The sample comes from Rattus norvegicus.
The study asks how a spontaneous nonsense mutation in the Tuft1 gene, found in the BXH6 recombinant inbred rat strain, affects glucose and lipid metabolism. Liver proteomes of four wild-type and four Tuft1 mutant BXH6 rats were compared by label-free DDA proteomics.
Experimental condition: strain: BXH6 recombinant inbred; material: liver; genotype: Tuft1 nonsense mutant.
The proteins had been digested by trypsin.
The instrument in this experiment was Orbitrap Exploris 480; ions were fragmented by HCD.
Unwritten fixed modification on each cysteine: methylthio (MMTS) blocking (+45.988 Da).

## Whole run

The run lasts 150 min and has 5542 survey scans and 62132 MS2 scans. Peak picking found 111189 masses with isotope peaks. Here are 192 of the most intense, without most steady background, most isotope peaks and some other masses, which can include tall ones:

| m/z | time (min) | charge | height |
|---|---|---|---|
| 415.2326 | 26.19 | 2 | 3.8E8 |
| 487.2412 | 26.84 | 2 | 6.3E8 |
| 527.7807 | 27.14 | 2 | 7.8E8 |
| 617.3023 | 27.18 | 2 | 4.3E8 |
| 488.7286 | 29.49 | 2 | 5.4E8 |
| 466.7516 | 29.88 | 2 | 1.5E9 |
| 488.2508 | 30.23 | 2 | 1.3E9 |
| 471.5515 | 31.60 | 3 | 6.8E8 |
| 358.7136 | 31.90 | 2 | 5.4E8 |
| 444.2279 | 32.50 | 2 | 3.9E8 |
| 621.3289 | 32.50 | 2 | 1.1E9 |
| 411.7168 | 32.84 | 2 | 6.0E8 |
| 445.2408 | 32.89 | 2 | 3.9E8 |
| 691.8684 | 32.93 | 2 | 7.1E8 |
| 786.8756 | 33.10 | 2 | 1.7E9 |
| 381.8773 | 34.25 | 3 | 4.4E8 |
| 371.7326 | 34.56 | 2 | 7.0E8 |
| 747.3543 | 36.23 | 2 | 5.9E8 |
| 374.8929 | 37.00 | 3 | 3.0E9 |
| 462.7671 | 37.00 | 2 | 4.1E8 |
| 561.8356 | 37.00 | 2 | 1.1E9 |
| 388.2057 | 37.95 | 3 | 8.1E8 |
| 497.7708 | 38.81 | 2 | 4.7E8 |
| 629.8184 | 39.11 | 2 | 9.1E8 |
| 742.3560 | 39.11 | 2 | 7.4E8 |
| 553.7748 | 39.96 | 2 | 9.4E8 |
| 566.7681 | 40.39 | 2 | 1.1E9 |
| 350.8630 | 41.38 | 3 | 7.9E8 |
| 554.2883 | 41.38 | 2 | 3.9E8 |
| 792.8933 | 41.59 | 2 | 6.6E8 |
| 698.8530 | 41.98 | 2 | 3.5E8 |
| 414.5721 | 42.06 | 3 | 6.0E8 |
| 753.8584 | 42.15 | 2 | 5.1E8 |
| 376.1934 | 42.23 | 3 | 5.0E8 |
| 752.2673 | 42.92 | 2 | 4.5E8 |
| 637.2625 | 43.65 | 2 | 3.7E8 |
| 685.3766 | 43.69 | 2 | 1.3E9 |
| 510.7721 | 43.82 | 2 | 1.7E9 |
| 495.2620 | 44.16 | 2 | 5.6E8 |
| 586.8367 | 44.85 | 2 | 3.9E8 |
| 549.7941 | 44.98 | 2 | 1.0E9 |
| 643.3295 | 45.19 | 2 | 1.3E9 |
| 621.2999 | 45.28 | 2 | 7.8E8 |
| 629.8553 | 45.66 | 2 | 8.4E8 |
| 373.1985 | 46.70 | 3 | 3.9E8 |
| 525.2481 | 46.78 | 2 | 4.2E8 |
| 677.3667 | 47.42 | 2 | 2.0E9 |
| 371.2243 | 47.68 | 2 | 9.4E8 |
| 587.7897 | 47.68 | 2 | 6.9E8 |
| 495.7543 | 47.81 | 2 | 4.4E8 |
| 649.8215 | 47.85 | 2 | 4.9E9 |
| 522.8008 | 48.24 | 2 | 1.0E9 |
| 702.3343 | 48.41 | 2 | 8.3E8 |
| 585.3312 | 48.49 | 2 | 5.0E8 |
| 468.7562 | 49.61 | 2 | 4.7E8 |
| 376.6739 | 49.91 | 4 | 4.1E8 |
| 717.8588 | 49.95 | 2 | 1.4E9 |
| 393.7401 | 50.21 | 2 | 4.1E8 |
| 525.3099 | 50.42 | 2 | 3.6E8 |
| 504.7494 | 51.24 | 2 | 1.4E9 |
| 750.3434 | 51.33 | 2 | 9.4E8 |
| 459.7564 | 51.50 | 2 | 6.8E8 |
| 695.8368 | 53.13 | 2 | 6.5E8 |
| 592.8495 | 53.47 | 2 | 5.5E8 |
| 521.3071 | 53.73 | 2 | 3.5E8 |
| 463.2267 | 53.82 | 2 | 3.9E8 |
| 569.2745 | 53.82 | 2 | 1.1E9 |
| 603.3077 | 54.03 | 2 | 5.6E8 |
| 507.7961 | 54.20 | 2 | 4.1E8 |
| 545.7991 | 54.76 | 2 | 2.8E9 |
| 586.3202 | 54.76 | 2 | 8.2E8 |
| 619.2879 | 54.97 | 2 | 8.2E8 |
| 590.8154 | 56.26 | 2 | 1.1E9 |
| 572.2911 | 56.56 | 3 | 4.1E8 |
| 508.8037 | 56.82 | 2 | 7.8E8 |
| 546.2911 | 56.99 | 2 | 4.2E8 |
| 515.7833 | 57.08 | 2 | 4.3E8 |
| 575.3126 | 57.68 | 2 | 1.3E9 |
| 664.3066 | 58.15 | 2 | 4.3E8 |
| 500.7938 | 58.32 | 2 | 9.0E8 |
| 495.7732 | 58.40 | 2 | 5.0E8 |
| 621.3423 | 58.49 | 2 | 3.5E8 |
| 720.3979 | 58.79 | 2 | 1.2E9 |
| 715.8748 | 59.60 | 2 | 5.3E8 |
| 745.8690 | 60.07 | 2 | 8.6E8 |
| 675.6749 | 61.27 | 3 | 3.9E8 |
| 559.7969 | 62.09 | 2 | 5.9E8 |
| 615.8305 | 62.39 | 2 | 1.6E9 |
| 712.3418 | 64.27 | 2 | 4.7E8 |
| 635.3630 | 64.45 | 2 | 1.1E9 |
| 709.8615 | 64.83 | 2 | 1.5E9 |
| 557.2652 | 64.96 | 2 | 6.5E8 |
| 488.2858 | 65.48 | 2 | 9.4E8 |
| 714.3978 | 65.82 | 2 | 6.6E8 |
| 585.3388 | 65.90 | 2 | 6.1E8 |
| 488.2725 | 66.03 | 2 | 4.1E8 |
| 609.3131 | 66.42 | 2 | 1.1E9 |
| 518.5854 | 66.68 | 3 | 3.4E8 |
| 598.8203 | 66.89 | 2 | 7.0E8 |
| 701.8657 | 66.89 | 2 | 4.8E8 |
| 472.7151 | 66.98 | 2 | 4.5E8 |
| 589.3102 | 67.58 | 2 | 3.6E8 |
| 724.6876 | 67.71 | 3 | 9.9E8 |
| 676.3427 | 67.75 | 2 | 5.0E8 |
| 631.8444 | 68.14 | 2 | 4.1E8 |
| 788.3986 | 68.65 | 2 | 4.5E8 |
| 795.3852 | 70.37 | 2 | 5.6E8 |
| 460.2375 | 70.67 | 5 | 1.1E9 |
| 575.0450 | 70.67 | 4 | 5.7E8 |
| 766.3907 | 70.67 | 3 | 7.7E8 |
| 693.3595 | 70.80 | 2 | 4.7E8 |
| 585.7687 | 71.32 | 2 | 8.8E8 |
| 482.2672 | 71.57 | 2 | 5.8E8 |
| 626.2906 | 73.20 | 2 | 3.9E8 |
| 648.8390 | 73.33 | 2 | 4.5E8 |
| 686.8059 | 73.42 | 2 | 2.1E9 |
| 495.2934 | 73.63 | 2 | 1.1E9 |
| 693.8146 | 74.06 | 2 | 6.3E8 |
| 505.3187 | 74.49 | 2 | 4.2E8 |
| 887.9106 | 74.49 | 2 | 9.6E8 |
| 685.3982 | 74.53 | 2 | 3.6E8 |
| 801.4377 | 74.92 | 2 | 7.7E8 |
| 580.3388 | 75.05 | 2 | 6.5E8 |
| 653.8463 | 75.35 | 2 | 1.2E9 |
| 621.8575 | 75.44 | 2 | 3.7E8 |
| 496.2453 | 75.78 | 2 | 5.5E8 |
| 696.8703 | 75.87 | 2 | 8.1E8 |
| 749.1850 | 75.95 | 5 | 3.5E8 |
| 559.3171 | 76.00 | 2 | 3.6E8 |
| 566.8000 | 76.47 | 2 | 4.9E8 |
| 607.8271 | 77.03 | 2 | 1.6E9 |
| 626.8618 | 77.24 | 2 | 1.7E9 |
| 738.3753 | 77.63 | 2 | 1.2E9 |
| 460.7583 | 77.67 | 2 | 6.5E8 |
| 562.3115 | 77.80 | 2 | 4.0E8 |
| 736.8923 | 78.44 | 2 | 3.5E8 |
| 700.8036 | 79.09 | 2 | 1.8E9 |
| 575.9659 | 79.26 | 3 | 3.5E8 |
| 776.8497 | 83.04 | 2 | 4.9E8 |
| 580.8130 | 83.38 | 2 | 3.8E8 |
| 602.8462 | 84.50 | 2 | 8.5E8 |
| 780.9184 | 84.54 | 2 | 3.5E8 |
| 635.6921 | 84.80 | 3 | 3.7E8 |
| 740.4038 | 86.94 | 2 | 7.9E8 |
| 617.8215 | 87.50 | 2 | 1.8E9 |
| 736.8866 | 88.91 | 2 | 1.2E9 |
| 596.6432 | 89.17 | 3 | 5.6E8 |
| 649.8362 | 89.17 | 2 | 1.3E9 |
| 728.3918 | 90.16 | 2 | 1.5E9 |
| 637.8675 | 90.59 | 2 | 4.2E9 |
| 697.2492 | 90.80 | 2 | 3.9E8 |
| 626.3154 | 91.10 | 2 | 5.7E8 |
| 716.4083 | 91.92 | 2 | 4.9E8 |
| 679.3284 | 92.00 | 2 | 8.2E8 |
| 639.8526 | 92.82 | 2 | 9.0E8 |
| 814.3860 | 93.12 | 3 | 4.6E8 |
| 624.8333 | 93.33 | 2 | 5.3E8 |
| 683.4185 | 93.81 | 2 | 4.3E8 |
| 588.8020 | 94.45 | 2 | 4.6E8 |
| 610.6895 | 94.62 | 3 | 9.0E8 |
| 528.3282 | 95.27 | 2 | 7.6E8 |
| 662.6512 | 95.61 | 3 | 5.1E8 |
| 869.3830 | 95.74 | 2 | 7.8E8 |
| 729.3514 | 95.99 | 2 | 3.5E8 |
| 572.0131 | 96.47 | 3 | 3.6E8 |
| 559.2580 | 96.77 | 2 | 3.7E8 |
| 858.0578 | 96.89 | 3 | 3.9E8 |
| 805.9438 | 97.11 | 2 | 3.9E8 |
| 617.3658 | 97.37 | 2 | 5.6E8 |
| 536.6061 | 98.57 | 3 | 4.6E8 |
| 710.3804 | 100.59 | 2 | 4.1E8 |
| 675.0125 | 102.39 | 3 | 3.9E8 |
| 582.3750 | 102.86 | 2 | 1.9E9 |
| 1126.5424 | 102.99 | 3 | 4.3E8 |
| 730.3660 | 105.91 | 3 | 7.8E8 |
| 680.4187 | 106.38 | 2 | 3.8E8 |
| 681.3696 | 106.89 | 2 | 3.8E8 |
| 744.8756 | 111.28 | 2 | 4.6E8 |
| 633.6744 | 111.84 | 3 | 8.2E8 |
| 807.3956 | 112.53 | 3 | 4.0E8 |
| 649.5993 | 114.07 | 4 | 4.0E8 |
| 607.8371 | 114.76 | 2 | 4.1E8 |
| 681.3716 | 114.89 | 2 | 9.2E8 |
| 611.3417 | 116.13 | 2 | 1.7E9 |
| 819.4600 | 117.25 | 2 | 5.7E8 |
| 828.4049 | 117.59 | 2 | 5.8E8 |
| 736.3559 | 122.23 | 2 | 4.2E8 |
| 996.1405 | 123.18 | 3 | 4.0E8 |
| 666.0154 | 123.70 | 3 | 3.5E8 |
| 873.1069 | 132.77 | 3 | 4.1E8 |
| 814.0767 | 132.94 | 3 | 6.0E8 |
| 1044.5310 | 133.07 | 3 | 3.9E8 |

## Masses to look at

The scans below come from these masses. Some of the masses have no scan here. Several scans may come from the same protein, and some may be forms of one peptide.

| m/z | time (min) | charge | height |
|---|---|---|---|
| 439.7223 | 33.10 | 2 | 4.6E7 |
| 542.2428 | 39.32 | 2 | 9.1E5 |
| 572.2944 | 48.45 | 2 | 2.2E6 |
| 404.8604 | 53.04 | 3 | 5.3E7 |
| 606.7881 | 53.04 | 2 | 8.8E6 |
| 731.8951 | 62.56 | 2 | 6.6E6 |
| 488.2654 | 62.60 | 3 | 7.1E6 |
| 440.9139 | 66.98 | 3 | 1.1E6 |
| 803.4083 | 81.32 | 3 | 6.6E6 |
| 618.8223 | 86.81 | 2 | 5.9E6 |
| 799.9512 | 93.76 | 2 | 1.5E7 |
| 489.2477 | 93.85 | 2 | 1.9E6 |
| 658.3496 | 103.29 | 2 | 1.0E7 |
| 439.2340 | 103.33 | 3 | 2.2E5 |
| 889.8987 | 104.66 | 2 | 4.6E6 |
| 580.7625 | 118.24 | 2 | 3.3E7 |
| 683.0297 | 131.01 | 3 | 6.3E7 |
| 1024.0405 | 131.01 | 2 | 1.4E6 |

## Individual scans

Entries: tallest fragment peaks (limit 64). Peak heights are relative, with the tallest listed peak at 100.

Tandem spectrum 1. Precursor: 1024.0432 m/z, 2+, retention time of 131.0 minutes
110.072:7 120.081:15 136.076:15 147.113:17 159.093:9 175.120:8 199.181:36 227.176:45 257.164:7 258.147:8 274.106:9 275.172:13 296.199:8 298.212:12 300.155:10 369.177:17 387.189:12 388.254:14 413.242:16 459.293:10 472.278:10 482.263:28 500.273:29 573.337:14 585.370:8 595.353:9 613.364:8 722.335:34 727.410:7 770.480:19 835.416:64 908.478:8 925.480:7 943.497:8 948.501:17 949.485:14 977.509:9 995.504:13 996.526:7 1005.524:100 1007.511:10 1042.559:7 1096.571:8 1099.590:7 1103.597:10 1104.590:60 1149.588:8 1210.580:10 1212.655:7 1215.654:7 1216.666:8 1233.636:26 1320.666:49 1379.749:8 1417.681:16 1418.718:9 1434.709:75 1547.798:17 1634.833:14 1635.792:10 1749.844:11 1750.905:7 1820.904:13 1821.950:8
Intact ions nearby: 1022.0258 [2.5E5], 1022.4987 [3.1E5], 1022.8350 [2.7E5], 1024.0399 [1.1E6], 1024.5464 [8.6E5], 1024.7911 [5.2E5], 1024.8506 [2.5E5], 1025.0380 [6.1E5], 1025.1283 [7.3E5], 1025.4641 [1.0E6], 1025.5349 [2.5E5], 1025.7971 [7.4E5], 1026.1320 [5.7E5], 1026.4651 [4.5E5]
Likeliest peptide: ILADSINSEVGILCNALQK 90%
Fragment assignments:
* 147.113 = y1
* 199.181 = a2
* 227.176 = b2
* 257.164 = y2-H2O
* 258.147 = y2-NH3
* 274.106 = internal-ADS
* 275.172 = y2
* 298.212 = b3
* 300.155 = internal-LAD
* 387.189 = internal-LADS
* 388.254 = y3
* 413.242 = b4
* 459.293 = y4
* 472.278 = a5
* 482.263 = b5-H2O
* 500.273 = b5
* 573.337 = y5
* 595.353 = b6-H2O
* 613.364 = b6
* 722.335 = y6
* 727.410 = b7
* 835.416 = y7
* 948.501 = y8
* 1005.524 = y9
* 1104.590 = y10
* 1212.655 = b12
* 1233.636 = y11
* 1320.666 = y12
* 1417.681 = y13-NH3
* 1434.709 = y13
* 1547.798 = y14
* 1634.833 = y15
* 1749.844 = y16
* 1820.904 = y17

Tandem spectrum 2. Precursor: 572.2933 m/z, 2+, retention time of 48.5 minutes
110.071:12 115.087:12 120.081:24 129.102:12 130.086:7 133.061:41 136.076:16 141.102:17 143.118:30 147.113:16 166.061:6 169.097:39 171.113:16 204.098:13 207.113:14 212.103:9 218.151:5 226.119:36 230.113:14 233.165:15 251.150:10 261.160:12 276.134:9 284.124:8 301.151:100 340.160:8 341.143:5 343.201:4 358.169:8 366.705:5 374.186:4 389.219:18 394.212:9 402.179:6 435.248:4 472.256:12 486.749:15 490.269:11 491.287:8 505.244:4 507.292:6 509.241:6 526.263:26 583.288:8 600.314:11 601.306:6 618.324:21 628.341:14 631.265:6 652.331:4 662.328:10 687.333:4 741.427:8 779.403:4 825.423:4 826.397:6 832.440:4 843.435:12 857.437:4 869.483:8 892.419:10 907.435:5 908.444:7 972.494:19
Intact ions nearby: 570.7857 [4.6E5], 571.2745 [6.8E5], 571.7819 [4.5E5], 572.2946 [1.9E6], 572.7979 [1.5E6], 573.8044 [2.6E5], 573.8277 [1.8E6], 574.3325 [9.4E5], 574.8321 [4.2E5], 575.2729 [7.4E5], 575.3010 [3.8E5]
Likeliest peptide: GDKGPAGPYGPK 90%
Fragment assignments:
* 129.102 = y1-H2O
* 130.086 = y1-NH3
* 136.076 = imm Y
* 147.113 = y1
* 226.119 = internal-GPA
* 284.124 = b3-NH3
* 301.151 = b3
* 340.160 = b4-H2O
* 341.143 = b4-NH3
* 358.169 = b4
* 509.241 = b6-NH3
* 526.263 = b6
* 583.288 = b7
* 618.324 = y6
* 662.328 = b8-H2O
* 843.435 = y9

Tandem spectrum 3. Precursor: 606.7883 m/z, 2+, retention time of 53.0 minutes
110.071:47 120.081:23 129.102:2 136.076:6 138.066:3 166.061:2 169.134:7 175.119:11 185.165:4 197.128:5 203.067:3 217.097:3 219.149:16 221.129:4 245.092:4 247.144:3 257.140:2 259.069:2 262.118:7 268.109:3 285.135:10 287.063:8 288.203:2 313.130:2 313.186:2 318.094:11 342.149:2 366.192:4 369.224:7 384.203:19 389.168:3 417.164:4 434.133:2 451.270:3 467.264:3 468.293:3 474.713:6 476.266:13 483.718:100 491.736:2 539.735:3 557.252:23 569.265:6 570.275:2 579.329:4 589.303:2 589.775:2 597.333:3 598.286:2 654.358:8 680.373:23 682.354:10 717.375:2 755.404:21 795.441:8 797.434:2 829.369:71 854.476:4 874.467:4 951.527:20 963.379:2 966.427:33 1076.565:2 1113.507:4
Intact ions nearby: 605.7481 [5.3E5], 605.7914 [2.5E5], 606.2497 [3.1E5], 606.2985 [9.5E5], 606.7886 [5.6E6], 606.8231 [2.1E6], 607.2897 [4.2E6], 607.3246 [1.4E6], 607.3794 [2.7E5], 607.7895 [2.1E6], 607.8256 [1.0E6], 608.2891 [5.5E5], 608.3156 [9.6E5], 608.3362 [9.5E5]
Likeliest peptide: VFHCTQYIR 99%
Fragment assignments:
* 110.071 = imm H
* 120.081 = imm F
* 136.076 = imm Y
* 175.119 = y1
* 219.149 = a2
* 247.144 = b2
* 257.140 = internal-FH-CO
* 259.069 = internal-HC-CO
* 285.135 = internal-FH
* 287.063 = internal-HC
* 288.203 = y2
* 366.192 = b3-H2O
* 384.203 = b3
* 434.133 = internal-FHC
* 451.270 = y3
* 474.713 = y7-H2O^2
* 483.718 = y7^2
* 557.252 = y8^2
* 579.329 = y4
* 680.373 = y5
* 829.369 = y6
* 966.427 = y7
* 1113.507 = y8
Probably mixed in: FNPVTGEVPPR, 2+, precursor 606.82. Ions: b2 262.118, y3 369.224, y4 468.293, y5 597.333, y6 654.358, y7 755.404, y8 854.476, y9 951.527

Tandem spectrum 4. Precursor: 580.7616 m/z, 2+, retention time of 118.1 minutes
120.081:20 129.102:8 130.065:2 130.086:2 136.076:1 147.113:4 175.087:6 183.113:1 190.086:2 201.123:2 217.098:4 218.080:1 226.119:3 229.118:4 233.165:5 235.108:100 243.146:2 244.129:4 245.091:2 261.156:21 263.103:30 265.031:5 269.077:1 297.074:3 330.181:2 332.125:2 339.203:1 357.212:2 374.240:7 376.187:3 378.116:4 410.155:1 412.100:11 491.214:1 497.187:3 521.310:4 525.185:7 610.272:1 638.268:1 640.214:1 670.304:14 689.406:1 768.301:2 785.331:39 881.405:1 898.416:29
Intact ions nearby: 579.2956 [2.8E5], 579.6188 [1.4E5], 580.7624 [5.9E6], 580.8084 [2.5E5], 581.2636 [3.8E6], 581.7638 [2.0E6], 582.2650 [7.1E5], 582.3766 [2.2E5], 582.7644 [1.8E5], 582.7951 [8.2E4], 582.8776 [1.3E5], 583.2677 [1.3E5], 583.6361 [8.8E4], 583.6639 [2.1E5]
Likeliest peptide: DFIDCFLNK 99%
Fragment assignments:
* 120.081 = imm F
* 129.102 = y1-H2O
* 130.086 = y1-NH3
* 147.113 = y1
* 201.123 = internal-ID-CO
* 229.118 = internal-ID
* 235.108 = a2
* 243.146 = y2-H2O
* 244.129 = y2-NH3
* 245.091 = b2-H2O
* 261.156 = y2
* 263.103 = b2
* 265.031 = internal-DC
* 269.077 = internal-CF-CO
* 297.074 = internal-CF
* 357.212 = y3-NH3
* 374.240 = y3
* 376.187 = b3
* 378.116 = internal-IDC
* 410.155 = internal-CFL
* 412.100 = internal-DCF
* 491.214 = b4
* 521.310 = y4
* 525.185 = internal-FIDC
* 640.214 = b5
* 670.304 = y5
* 768.301 = y6-NH3
* 785.331 = y6
* 898.416 = y7

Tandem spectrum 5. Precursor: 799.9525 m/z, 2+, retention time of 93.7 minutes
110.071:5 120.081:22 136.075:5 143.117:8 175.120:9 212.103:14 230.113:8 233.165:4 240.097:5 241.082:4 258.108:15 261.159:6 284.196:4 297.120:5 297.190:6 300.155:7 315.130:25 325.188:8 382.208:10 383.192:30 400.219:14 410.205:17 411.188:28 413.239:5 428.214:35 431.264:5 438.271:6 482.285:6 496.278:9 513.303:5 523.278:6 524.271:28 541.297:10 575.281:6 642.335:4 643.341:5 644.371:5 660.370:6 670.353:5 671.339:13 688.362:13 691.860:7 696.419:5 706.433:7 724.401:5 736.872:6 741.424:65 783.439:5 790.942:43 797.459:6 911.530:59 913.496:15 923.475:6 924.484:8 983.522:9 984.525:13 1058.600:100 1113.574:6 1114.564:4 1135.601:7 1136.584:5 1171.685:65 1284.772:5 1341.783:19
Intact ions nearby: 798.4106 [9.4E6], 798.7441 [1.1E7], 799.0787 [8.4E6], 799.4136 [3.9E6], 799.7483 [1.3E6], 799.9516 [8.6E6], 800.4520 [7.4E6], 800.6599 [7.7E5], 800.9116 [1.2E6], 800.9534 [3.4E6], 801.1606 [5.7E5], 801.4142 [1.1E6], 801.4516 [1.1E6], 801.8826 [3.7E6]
Likeliest peptide: QEGIIFIGPPSTAIR 99%
Fragment assignments:
* 120.081 = imm F
* 175.120 = y1
* 230.113 = a2
* 233.165 = internal-IF-CO
* 240.097 = b2-H2O
* 241.082 = b2-NH3
* 258.108 = b2
* 261.159 = internal-IF
* 284.196 = internal-GII
* 297.120 = b3-H2O
* 300.155 = internal-EGI
* 315.130 = b3
* 383.192 = internal-PPST
* 400.219 = a4
* 410.205 = b4-H2O
* 411.188 = b4-NH3
* 413.239 = internal-EGII
* 428.214 = b4
* 431.264 = internal-GIIF
* 513.303 = a5
* 524.271 = b5-NH3
* 541.297 = b5
* 644.371 = y6
* 660.370 = a6
* 670.353 = b6-H2O
* 671.339 = b6-NH3
* 688.362 = b6
* 724.401 = y7-NH3
* 741.424 = y7
* 783.439 = b7-H2O
* 790.942 = p-H2O^2
* 911.530 = y9
* 1058.600 = y10
* 1171.685 = y11
* 1284.772 = y12
* 1341.783 = y13

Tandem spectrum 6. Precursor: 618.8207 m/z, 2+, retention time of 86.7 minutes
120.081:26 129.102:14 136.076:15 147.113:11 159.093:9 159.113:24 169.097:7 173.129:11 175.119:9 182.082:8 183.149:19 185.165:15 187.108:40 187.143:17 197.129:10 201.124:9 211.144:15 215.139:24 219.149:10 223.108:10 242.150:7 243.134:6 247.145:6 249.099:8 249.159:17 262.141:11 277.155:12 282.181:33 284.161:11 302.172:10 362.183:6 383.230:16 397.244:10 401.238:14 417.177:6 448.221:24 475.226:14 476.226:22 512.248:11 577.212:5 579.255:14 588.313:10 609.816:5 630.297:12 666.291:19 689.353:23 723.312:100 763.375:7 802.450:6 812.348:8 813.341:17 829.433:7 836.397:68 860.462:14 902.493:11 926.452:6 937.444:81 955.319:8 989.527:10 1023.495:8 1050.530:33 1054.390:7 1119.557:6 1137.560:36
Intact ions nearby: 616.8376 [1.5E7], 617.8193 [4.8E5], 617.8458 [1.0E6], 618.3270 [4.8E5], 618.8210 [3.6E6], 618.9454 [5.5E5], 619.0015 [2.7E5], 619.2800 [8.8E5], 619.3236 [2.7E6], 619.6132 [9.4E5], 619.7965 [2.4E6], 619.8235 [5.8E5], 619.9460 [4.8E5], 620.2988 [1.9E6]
Likeliest peptide: VSLTLGSMWDK 99%
Fragment assignments:
* 129.102 = y1-H2O
* 147.113 = y1
* 159.093 = imm W
* 159.113 = a2
* 169.097 = b2-H2O
* 173.129 = internal-SL-CO
* 187.108 = b2
* 187.143 = internal-LT-CO
* 197.129 = internal-LT-H2O
* 201.124 = internal-SL
* 215.139 = internal-LT
* 262.141 = y2
* 282.181 = b3-H2O
* 284.161 = internal-SLT-H2O
* 302.172 = internal-SLT
* 383.230 = b4-H2O
* 401.238 = b4
* 448.221 = y3
* 579.255 = y4
* 609.816 = p-H2O^2
* 666.291 = y5
* 723.312 = y6
* 836.397 = y7
* 937.444 = y8
* 1050.530 = y9
* 1119.557 = y10-H2O
* 1137.560 = y10

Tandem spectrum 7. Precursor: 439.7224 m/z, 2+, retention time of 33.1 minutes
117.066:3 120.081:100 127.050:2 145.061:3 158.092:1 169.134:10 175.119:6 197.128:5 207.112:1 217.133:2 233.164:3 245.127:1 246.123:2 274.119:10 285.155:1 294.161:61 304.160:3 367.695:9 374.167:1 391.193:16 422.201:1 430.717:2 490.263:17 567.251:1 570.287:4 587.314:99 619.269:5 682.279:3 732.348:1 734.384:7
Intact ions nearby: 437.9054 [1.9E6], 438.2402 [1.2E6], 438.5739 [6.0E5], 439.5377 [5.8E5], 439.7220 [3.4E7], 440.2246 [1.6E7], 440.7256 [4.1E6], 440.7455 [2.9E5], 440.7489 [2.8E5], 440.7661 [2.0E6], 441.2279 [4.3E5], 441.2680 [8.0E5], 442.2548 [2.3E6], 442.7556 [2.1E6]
Likeliest peptide: GSFPVSER 99%
Fragment assignments:
* 117.066 = a2
* 120.081 = imm F
* 127.050 = b2-H2O
* 145.061 = b2
* 158.092 = y1-NH3
* 169.134 = internal-PV-CO
* 175.119 = y1
* 197.128 = internal-PV
* 217.133 = internal-FP-CO
* 245.127 = internal-FP
* 274.119 = b3-H2O
* 285.155 = y5-H2O^2
* 294.161 = y5^2
* 304.160 = y2
* 367.695 = y6^2
* 374.167 = y3-NH3
* 391.193 = y3
* 430.717 = p-H2O^2
* 490.263 = y4
* 570.287 = y5-NH3
* 587.314 = y5
* 734.384 = y6

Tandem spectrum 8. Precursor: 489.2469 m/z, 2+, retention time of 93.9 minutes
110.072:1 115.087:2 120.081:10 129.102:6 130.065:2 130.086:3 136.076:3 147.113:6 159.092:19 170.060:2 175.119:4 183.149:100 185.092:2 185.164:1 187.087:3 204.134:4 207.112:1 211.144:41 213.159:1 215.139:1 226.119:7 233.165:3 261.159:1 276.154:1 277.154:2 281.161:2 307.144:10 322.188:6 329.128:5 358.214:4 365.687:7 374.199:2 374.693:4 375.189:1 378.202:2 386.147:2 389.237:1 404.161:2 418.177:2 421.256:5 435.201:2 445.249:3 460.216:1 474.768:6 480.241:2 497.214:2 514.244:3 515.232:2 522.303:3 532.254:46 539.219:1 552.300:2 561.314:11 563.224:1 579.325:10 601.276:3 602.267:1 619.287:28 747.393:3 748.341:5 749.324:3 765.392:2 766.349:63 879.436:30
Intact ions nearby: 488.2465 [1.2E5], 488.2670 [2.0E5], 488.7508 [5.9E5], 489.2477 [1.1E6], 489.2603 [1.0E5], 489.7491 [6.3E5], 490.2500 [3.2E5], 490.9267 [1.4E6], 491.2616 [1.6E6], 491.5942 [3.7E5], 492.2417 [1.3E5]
Likeliest peptide: [-17.0265]-QTWGTVFR 99%
Fragment assignments:
* 120.081 = imm F
* 159.092 = imm W
* 175.119 = y1
* 185.092 = a2
* 281.161 = y5-H2O^2
* 322.188 = y2
* 374.199 = y6-H2O^2
* 374.693 = y6-NH3^2
* 421.256 = y3
* 480.241 = p-H2O^2
* 522.303 = y4
* 539.219 = b5-H2O
* 561.314 = y5-H2O
* 579.325 = y5
* 747.393 = y6-H2O

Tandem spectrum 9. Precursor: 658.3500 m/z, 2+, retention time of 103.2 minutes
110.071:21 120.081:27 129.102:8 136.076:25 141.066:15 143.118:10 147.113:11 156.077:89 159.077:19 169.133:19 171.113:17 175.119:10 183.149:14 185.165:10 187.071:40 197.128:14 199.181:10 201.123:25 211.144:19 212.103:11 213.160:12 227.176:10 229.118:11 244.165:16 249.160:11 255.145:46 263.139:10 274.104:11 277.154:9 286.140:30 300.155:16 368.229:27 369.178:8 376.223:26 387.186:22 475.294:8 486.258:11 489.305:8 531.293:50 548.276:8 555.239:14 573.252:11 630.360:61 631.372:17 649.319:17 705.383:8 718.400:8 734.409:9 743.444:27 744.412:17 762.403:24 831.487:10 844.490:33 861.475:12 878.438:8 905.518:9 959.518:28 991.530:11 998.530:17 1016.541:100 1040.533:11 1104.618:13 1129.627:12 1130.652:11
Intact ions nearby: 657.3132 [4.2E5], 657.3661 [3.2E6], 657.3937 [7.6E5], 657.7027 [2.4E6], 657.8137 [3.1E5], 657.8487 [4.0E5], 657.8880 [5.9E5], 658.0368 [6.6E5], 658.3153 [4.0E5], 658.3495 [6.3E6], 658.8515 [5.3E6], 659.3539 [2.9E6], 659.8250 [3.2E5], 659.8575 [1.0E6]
Likeliest peptide: ADIGDTIVYLVH 99%
Fragment assignments:
* 110.071 = imm H
* 136.076 = imm Y
* 143.118 = internal-IG-CO
* 156.077 = y1
* 159.077 = a2
* 171.113 = internal-IG
* 185.165 = internal-IV-CO
* 187.071 = b2
* 201.123 = internal-DI-CO
* 213.160 = internal-IV
* 229.118 = internal-DI
* 249.160 = internal-YL-CO
* 255.145 = y2
* 263.139 = internal-VY
* 274.104 = internal-GDT
* 277.154 = internal-YL
* 286.140 = internal-DIG
* 300.155 = b3
* 368.229 = y3
* 376.223 = internal-IVY
* 387.186 = internal-IGDT
* 475.294 = internal-VYLV
* 489.305 = internal-IVYL
* 531.293 = y4
* 555.239 = b6-H2O
* 573.252 = b6
* 630.360 = y5
* 743.444 = y6
* 844.490 = y7
* 959.518 = y8
* 998.530 = y9-H2O
* 1016.541 = y9
* 1129.627 = y10

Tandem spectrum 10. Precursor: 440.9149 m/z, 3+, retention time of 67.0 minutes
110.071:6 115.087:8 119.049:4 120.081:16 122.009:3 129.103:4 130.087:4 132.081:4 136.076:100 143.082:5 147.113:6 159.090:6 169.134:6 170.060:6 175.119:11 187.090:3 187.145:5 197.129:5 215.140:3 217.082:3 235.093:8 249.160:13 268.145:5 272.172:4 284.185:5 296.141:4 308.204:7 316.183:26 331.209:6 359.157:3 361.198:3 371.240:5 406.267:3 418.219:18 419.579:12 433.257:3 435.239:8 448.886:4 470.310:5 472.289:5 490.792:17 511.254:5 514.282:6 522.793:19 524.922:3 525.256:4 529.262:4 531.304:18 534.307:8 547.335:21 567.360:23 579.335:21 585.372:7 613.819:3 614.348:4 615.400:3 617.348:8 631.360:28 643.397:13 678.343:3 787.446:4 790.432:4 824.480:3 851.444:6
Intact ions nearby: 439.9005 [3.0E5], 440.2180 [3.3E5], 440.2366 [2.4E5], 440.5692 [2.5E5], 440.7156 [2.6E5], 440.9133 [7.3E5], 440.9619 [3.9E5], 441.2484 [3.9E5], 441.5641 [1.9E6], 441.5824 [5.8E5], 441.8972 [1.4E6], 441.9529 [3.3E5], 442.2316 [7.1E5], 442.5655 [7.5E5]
Likeliest peptide: YIRPLM[+15.9949]LGWR 99%
Fragment assignments:
* 136.076 = imm Y
* 159.090 = imm W
* 175.119 = y1
* 249.160 = a2
* 361.198 = y2
* 418.219 = y3
* 419.579 = p-CH4SO^3
* 433.257 = b3
* 435.239 = p-NH3^3
* 490.792 = y8-CH4SO^2
* 514.282 = y4-NH3
* 522.793 = y8^2
* 531.304 = y4
* 547.335 = y9-CH4SO^2
* 579.335 = y9^2
* 615.400 = a5
* 643.397 = b5
* 678.343 = y5
* 790.432 = b6
* 824.480 = y7-CH4SO
Probably mixed in: AADTIGYPVM[+15.9949]IR, 3+, precursor 441.56. Ions: b2 143.082, b4 359.157, b6 529.262, y4 534.307, y5 631.360, y7 851.444

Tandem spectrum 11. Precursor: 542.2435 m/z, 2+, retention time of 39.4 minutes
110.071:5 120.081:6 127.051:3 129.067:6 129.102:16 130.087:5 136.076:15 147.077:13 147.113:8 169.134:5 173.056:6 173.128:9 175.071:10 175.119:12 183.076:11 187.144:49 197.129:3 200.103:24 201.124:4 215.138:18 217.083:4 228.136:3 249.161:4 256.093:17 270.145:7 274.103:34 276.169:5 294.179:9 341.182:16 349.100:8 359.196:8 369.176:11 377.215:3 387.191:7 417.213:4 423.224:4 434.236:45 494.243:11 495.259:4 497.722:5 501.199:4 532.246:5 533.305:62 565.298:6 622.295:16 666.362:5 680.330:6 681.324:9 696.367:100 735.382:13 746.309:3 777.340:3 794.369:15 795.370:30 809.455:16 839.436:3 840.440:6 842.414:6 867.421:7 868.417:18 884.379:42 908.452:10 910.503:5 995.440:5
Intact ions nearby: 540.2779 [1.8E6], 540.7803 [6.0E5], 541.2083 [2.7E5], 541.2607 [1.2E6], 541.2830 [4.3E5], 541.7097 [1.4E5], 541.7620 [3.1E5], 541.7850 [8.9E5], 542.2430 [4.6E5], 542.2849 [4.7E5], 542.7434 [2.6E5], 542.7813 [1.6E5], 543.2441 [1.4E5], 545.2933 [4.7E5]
Likeliest peptide: AQCIQSMTR 99%
Fragment assignments:
* 175.119 = y1
* 183.076 = b2-NH3
* 200.103 = b2
* 276.169 = y2
* 349.100 = b3
* 494.243 = y4
* 497.722 = y8-H2O^2
* 622.295 = y5
* 735.382 = y6
* 884.379 = y7
Probably mixed in: SSINDAAEFK, 2+, precursor 541.26. Ions: y1 147.113, b2 175.071, y2 294.179, y3 423.224, y5 565.298, y6 680.330, y7 794.369

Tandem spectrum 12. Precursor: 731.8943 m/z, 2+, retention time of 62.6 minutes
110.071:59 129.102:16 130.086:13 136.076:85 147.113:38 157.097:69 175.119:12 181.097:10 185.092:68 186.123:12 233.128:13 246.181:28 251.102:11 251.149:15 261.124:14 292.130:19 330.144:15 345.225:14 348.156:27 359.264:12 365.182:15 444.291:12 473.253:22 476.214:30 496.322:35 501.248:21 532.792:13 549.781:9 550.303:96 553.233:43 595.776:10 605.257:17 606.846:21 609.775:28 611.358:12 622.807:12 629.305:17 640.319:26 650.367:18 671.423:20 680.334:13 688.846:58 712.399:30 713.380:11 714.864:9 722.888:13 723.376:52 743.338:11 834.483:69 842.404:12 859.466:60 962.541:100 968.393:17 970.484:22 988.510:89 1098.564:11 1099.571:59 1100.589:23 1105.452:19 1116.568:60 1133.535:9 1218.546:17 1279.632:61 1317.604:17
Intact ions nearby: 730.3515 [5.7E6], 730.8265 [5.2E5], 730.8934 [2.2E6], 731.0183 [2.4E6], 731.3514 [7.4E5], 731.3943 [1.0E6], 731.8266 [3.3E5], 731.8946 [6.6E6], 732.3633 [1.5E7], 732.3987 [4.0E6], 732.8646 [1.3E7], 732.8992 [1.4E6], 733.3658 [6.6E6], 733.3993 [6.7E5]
Likeliest peptide: YSLHQYNIVGLR 99%
Fragment assignments:
* 110.071 = imm H
* 136.076 = imm Y
* 175.119 = y1
* 251.102 = b2
* 345.225 = y3
* 444.291 = y4
* 473.253 = a4
* 501.248 = b4
* 550.303 = y9^2
* 606.846 = y10^2
* 629.305 = b5
* 650.367 = y11^2
* 671.423 = y6
* 722.888 = p-H2O^2
* 723.376 = p-NH3^2
* 834.483 = y7
* 962.541 = y8
Probably mixed in: SPYQEFTDHLVK, 2+, precursor 732.36. Ions: y1 147.113, b2 185.092, y2 246.181, b3 348.156, y3 359.264, b4 476.214, y4 496.322, b5 605.257, y6 712.399, y7 859.466, y8 988.510, b9 1105.452, y9 1116.568, b10 1218.546, y10 1279.632, b11 1317.604

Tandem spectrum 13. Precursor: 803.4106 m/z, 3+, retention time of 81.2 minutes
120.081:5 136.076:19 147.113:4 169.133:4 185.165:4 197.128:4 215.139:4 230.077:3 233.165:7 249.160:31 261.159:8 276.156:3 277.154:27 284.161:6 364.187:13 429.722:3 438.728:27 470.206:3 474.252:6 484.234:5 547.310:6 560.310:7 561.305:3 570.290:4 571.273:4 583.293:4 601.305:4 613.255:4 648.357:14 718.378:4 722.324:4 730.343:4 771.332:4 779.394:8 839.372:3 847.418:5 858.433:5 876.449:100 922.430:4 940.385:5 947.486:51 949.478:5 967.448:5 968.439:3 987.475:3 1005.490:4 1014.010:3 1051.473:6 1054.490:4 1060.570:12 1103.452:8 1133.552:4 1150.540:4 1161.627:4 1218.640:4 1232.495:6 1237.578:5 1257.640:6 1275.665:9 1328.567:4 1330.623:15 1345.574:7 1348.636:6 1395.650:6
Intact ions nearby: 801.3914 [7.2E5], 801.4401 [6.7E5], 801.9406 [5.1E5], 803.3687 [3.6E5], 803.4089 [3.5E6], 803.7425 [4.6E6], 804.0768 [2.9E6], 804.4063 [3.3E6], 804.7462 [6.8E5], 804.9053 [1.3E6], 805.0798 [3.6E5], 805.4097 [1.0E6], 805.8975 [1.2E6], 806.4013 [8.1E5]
Likeliest peptide: YLSPVSAEGTQGGTIAPMTGTIEK 99%
Fragment assignments:
* 136.076 = imm Y
* 147.113 = y1
* 169.133 = internal-PV-CO
* 197.128 = internal-PV
* 215.139 = internal-TI
* 249.160 = a2
* 276.156 = y2
* 277.154 = b2
* 284.161 = internal-SPV
* 364.187 = b3
* 429.722 = y8-H2O^2
* 438.728 = y8^2
* 474.252 = y9^2
* 547.310 = y5
* 560.310 = b5
* 601.305 = y12-NH3^2
* 648.357 = y6
* 718.378 = b7
* 779.394 = y7
* 847.418 = b8
* 858.433 = y8-H2O
* 876.449 = y8
* 947.486 = y9
* 987.475 = b10-H2O
* 1005.490 = b10
* 1014.010 = y21-H2O^2
* 1060.570 = y10
* 1133.552 = b11
* 1161.627 = y11
* 1218.640 = y12
* 1257.640 = y13-H2O
* 1275.665 = y13
* 1330.623 = b14-H2O
* 1348.636 = b14

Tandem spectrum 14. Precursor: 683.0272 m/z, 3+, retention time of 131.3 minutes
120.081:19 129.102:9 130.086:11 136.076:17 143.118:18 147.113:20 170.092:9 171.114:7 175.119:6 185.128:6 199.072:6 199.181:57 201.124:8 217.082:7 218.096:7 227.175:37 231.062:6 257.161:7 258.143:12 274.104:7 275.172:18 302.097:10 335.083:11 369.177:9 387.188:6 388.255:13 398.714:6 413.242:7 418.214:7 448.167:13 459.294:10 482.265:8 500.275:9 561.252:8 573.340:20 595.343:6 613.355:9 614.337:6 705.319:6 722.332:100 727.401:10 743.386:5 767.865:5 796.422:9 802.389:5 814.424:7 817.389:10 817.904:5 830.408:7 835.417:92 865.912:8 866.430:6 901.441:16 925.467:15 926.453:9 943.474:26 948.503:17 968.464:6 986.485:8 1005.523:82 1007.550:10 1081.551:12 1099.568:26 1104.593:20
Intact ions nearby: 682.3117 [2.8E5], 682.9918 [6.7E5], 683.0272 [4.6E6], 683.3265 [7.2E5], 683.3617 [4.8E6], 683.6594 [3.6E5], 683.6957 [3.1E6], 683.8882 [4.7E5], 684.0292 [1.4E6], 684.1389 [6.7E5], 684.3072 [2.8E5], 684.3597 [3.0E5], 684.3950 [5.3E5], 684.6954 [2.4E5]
Same neutral mass as scan 1, at another charge and at about the same time. Shared peaks include scan 1's y3, y4, y5, y6, y7, y8, y9 and y10.
Likeliest peptide: ILADSINSEVGILCNALQK 99%
Fragment assignments:
* 129.102 = y1-H2O
* 130.086 = y1-NH3
* 143.118 = internal-GI-CO
* 147.113 = y1
* 171.114 = internal-GI
* 185.128 = internal-LA
* 199.072 = internal-SE-H2O
* 199.181 = a2
* 201.124 = internal-SI
* 217.082 = internal-SE
* 227.175 = b2
* 257.161 = y2-H2O
* 258.143 = y2-NH3
* 274.104 = internal-ADS
* 275.172 = y2
* 335.083 = internal-CNA
* 387.188 = internal-LADS
* 388.255 = y3
* 413.242 = b4
* 418.214 = y7^2
* 448.167 = internal-LCNA
* 459.294 = y4
* 482.265 = b5-H2O
* 500.275 = b5
* 573.340 = y5
* 595.343 = b6-H2O
* 613.355 = b6
* 722.332 = y6
* 727.401 = b7
* 796.422 = b8-H2O
* 814.424 = b8
* 835.417 = y7
* 866.430 = y16-H2O^2
* 925.467 = b9-H2O
* 926.453 = b9-NH3
* 943.474 = b9
* 948.503 = y8
* 1005.523 = y9
* 1081.551 = b11-H2O
* 1099.568 = b11
* 1104.593 = y10

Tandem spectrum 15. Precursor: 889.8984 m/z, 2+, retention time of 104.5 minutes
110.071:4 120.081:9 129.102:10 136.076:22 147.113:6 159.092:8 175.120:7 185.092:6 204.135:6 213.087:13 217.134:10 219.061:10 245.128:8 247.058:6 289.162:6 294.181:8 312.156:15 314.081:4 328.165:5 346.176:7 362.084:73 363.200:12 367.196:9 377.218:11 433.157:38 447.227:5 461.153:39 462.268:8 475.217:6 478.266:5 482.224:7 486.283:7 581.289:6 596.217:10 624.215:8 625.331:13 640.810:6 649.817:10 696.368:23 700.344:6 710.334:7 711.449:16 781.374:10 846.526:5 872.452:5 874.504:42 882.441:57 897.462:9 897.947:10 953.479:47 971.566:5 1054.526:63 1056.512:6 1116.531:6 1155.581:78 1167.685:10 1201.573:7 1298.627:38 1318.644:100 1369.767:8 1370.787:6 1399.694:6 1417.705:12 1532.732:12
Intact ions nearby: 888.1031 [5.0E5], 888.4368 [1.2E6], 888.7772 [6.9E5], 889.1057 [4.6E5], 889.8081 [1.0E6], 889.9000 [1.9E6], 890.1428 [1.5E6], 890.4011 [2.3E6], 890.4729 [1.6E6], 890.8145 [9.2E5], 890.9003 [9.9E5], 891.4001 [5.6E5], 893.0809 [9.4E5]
Likeliest peptide: CPDVYTTAWAYVSTR 99%
Fragment assignments:
* 136.076 = imm Y
* 159.092 = imm W
* 175.120 = y1
* 185.092 = internal-PD-CO
* 213.087 = internal-PD
* 219.061 = a2
* 247.058 = b2
* 312.156 = internal-PDV
* 346.176 = y3-NH3
* 362.084 = b3
* 363.200 = y3
* 433.157 = a4
* 461.153 = b4
* 462.268 = y4
* 475.217 = internal-PDVY
* 596.217 = a5
* 624.215 = b5
* 625.331 = y5
* 696.368 = y6
* 882.441 = y7
* 953.479 = y8
* 1054.526 = y9
* 1155.581 = y10
* 1318.644 = y11
* 1399.694 = y12-H2O
* 1417.705 = y12
* 1532.732 = y13

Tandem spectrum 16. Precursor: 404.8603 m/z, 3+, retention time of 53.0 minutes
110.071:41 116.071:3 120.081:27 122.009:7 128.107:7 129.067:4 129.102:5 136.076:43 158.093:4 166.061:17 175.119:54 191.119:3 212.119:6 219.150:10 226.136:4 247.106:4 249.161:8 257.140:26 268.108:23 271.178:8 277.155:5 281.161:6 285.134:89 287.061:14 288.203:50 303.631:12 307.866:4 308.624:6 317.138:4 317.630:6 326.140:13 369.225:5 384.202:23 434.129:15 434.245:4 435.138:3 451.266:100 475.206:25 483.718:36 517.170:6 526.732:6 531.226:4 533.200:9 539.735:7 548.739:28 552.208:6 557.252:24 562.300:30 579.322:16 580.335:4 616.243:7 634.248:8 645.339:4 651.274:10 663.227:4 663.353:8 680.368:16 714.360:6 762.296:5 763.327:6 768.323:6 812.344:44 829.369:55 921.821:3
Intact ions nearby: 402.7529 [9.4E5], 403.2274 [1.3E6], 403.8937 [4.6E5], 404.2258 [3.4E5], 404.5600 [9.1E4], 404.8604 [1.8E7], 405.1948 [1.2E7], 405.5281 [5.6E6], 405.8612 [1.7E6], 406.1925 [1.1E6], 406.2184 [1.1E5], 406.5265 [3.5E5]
Same neutral mass as scan 3, at another charge and at about the same time. The peaks in common include that scan's y1, y2, y3, y4, y5, y6, y7^2 and y8^2.
Likeliest peptide: VFHCTQYIR 99%
Fragment assignments:
* 110.071 = imm H
* 120.081 = imm F
* 136.076 = imm Y
* 158.093 = y1-NH3
* 175.119 = y1
* 219.150 = a2
* 226.136 = y3^2
* 249.161 = internal-YI-CO
* 257.140 = internal-FH-CO
* 271.178 = y2-NH3
* 277.155 = internal-YI
* 285.134 = internal-FH
* 287.061 = internal-HC
* 288.203 = y2
* 308.624 = b5-H2O^2
* 317.630 = b5^2
* 384.202 = b3
* 434.129 = internal-FHC
* 434.245 = y3-NH3
* 451.266 = y3
* 475.206 = y7-NH3^2
* 483.718 = y7^2
* 533.200 = b4
* 548.739 = y8-NH3^2
* 557.252 = y8^2
* 562.300 = y4-NH3
* 579.322 = y4
* 634.248 = b5
* 680.368 = y5
* 812.344 = y6-NH3
* 829.369 = y6

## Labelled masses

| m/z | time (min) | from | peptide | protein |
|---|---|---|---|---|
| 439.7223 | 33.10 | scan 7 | GSFPVSER | Cyp2c11 |
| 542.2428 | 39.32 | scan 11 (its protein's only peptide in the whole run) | AQCIQSMTR | Septin4 (rests on one peptide) |
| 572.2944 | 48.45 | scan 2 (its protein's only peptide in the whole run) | GDKGPAGPYGPK | Col28a1 (rests on one peptide) |
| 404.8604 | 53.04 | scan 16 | VFHCTQYIR | Pah |
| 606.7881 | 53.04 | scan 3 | VFHCTQYIR | Pah |
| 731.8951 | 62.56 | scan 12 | YSLHQYNIVGLR | Mccc1 |
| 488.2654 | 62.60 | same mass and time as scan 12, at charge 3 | YSLHQYNIVGLR | Mccc1 |
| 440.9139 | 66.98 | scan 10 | YIRPLM[+15.9949]LGWR | Acox2 |
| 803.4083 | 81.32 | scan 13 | YLSPVSAEGTQGGTIAPMTGTIEK | Mccc1 |
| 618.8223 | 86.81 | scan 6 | VSLTLGSMWDK | Ganab |
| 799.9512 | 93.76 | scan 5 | QEGIIFIGPPSTAIR | Mccc1 |
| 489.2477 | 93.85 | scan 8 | [-17.0265]-QTWGTVFR | Pah |
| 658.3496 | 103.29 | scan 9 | ADIGDTIVYLVH | Lars1 |
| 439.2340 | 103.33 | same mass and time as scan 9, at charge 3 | ADIGDTIVYLVH | Lars1 |
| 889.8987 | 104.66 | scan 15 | CPDVYTTAWAYVSTR | Acox2 |
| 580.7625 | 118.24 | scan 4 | DFIDCFLNK | Cyp2c11 |
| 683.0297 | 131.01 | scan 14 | ILADSINSEVGILCNALQK | Pah |
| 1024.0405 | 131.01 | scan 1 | ILADSINSEVGILCNALQK | Pah |

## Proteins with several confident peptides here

- Scans 1, 3, 8, 14 and 16: 3 peptides of Phenylalanine-4-hydroxylase (Pah, P04176). These scans cover residues 185-192, 262-270 and 432-450 of its 453 residues.
- Scans 4 and 7: 2 peptides of Cytochrome P450 2C11 (Cyp2c11, P08683). These scans cover residues 98-105 and 262-270 of its 500 residues.
- Scans 5, 12 and 13: 3 peptides of Methylcrotonoyl-CoA carboxylase subunit alpha, mitochondrial (Mccc1, Q5I0C3). These scans cover residues 140-154, 449-460 and 632-655 of its 715 residues.
- Scans 10 and 15: 2 peptides of Peroxisomal acyl-coenzyme A oxidase 2 (Acox2, P97562). These scans cover residues 495-509 and 669-678 of its 681 residues.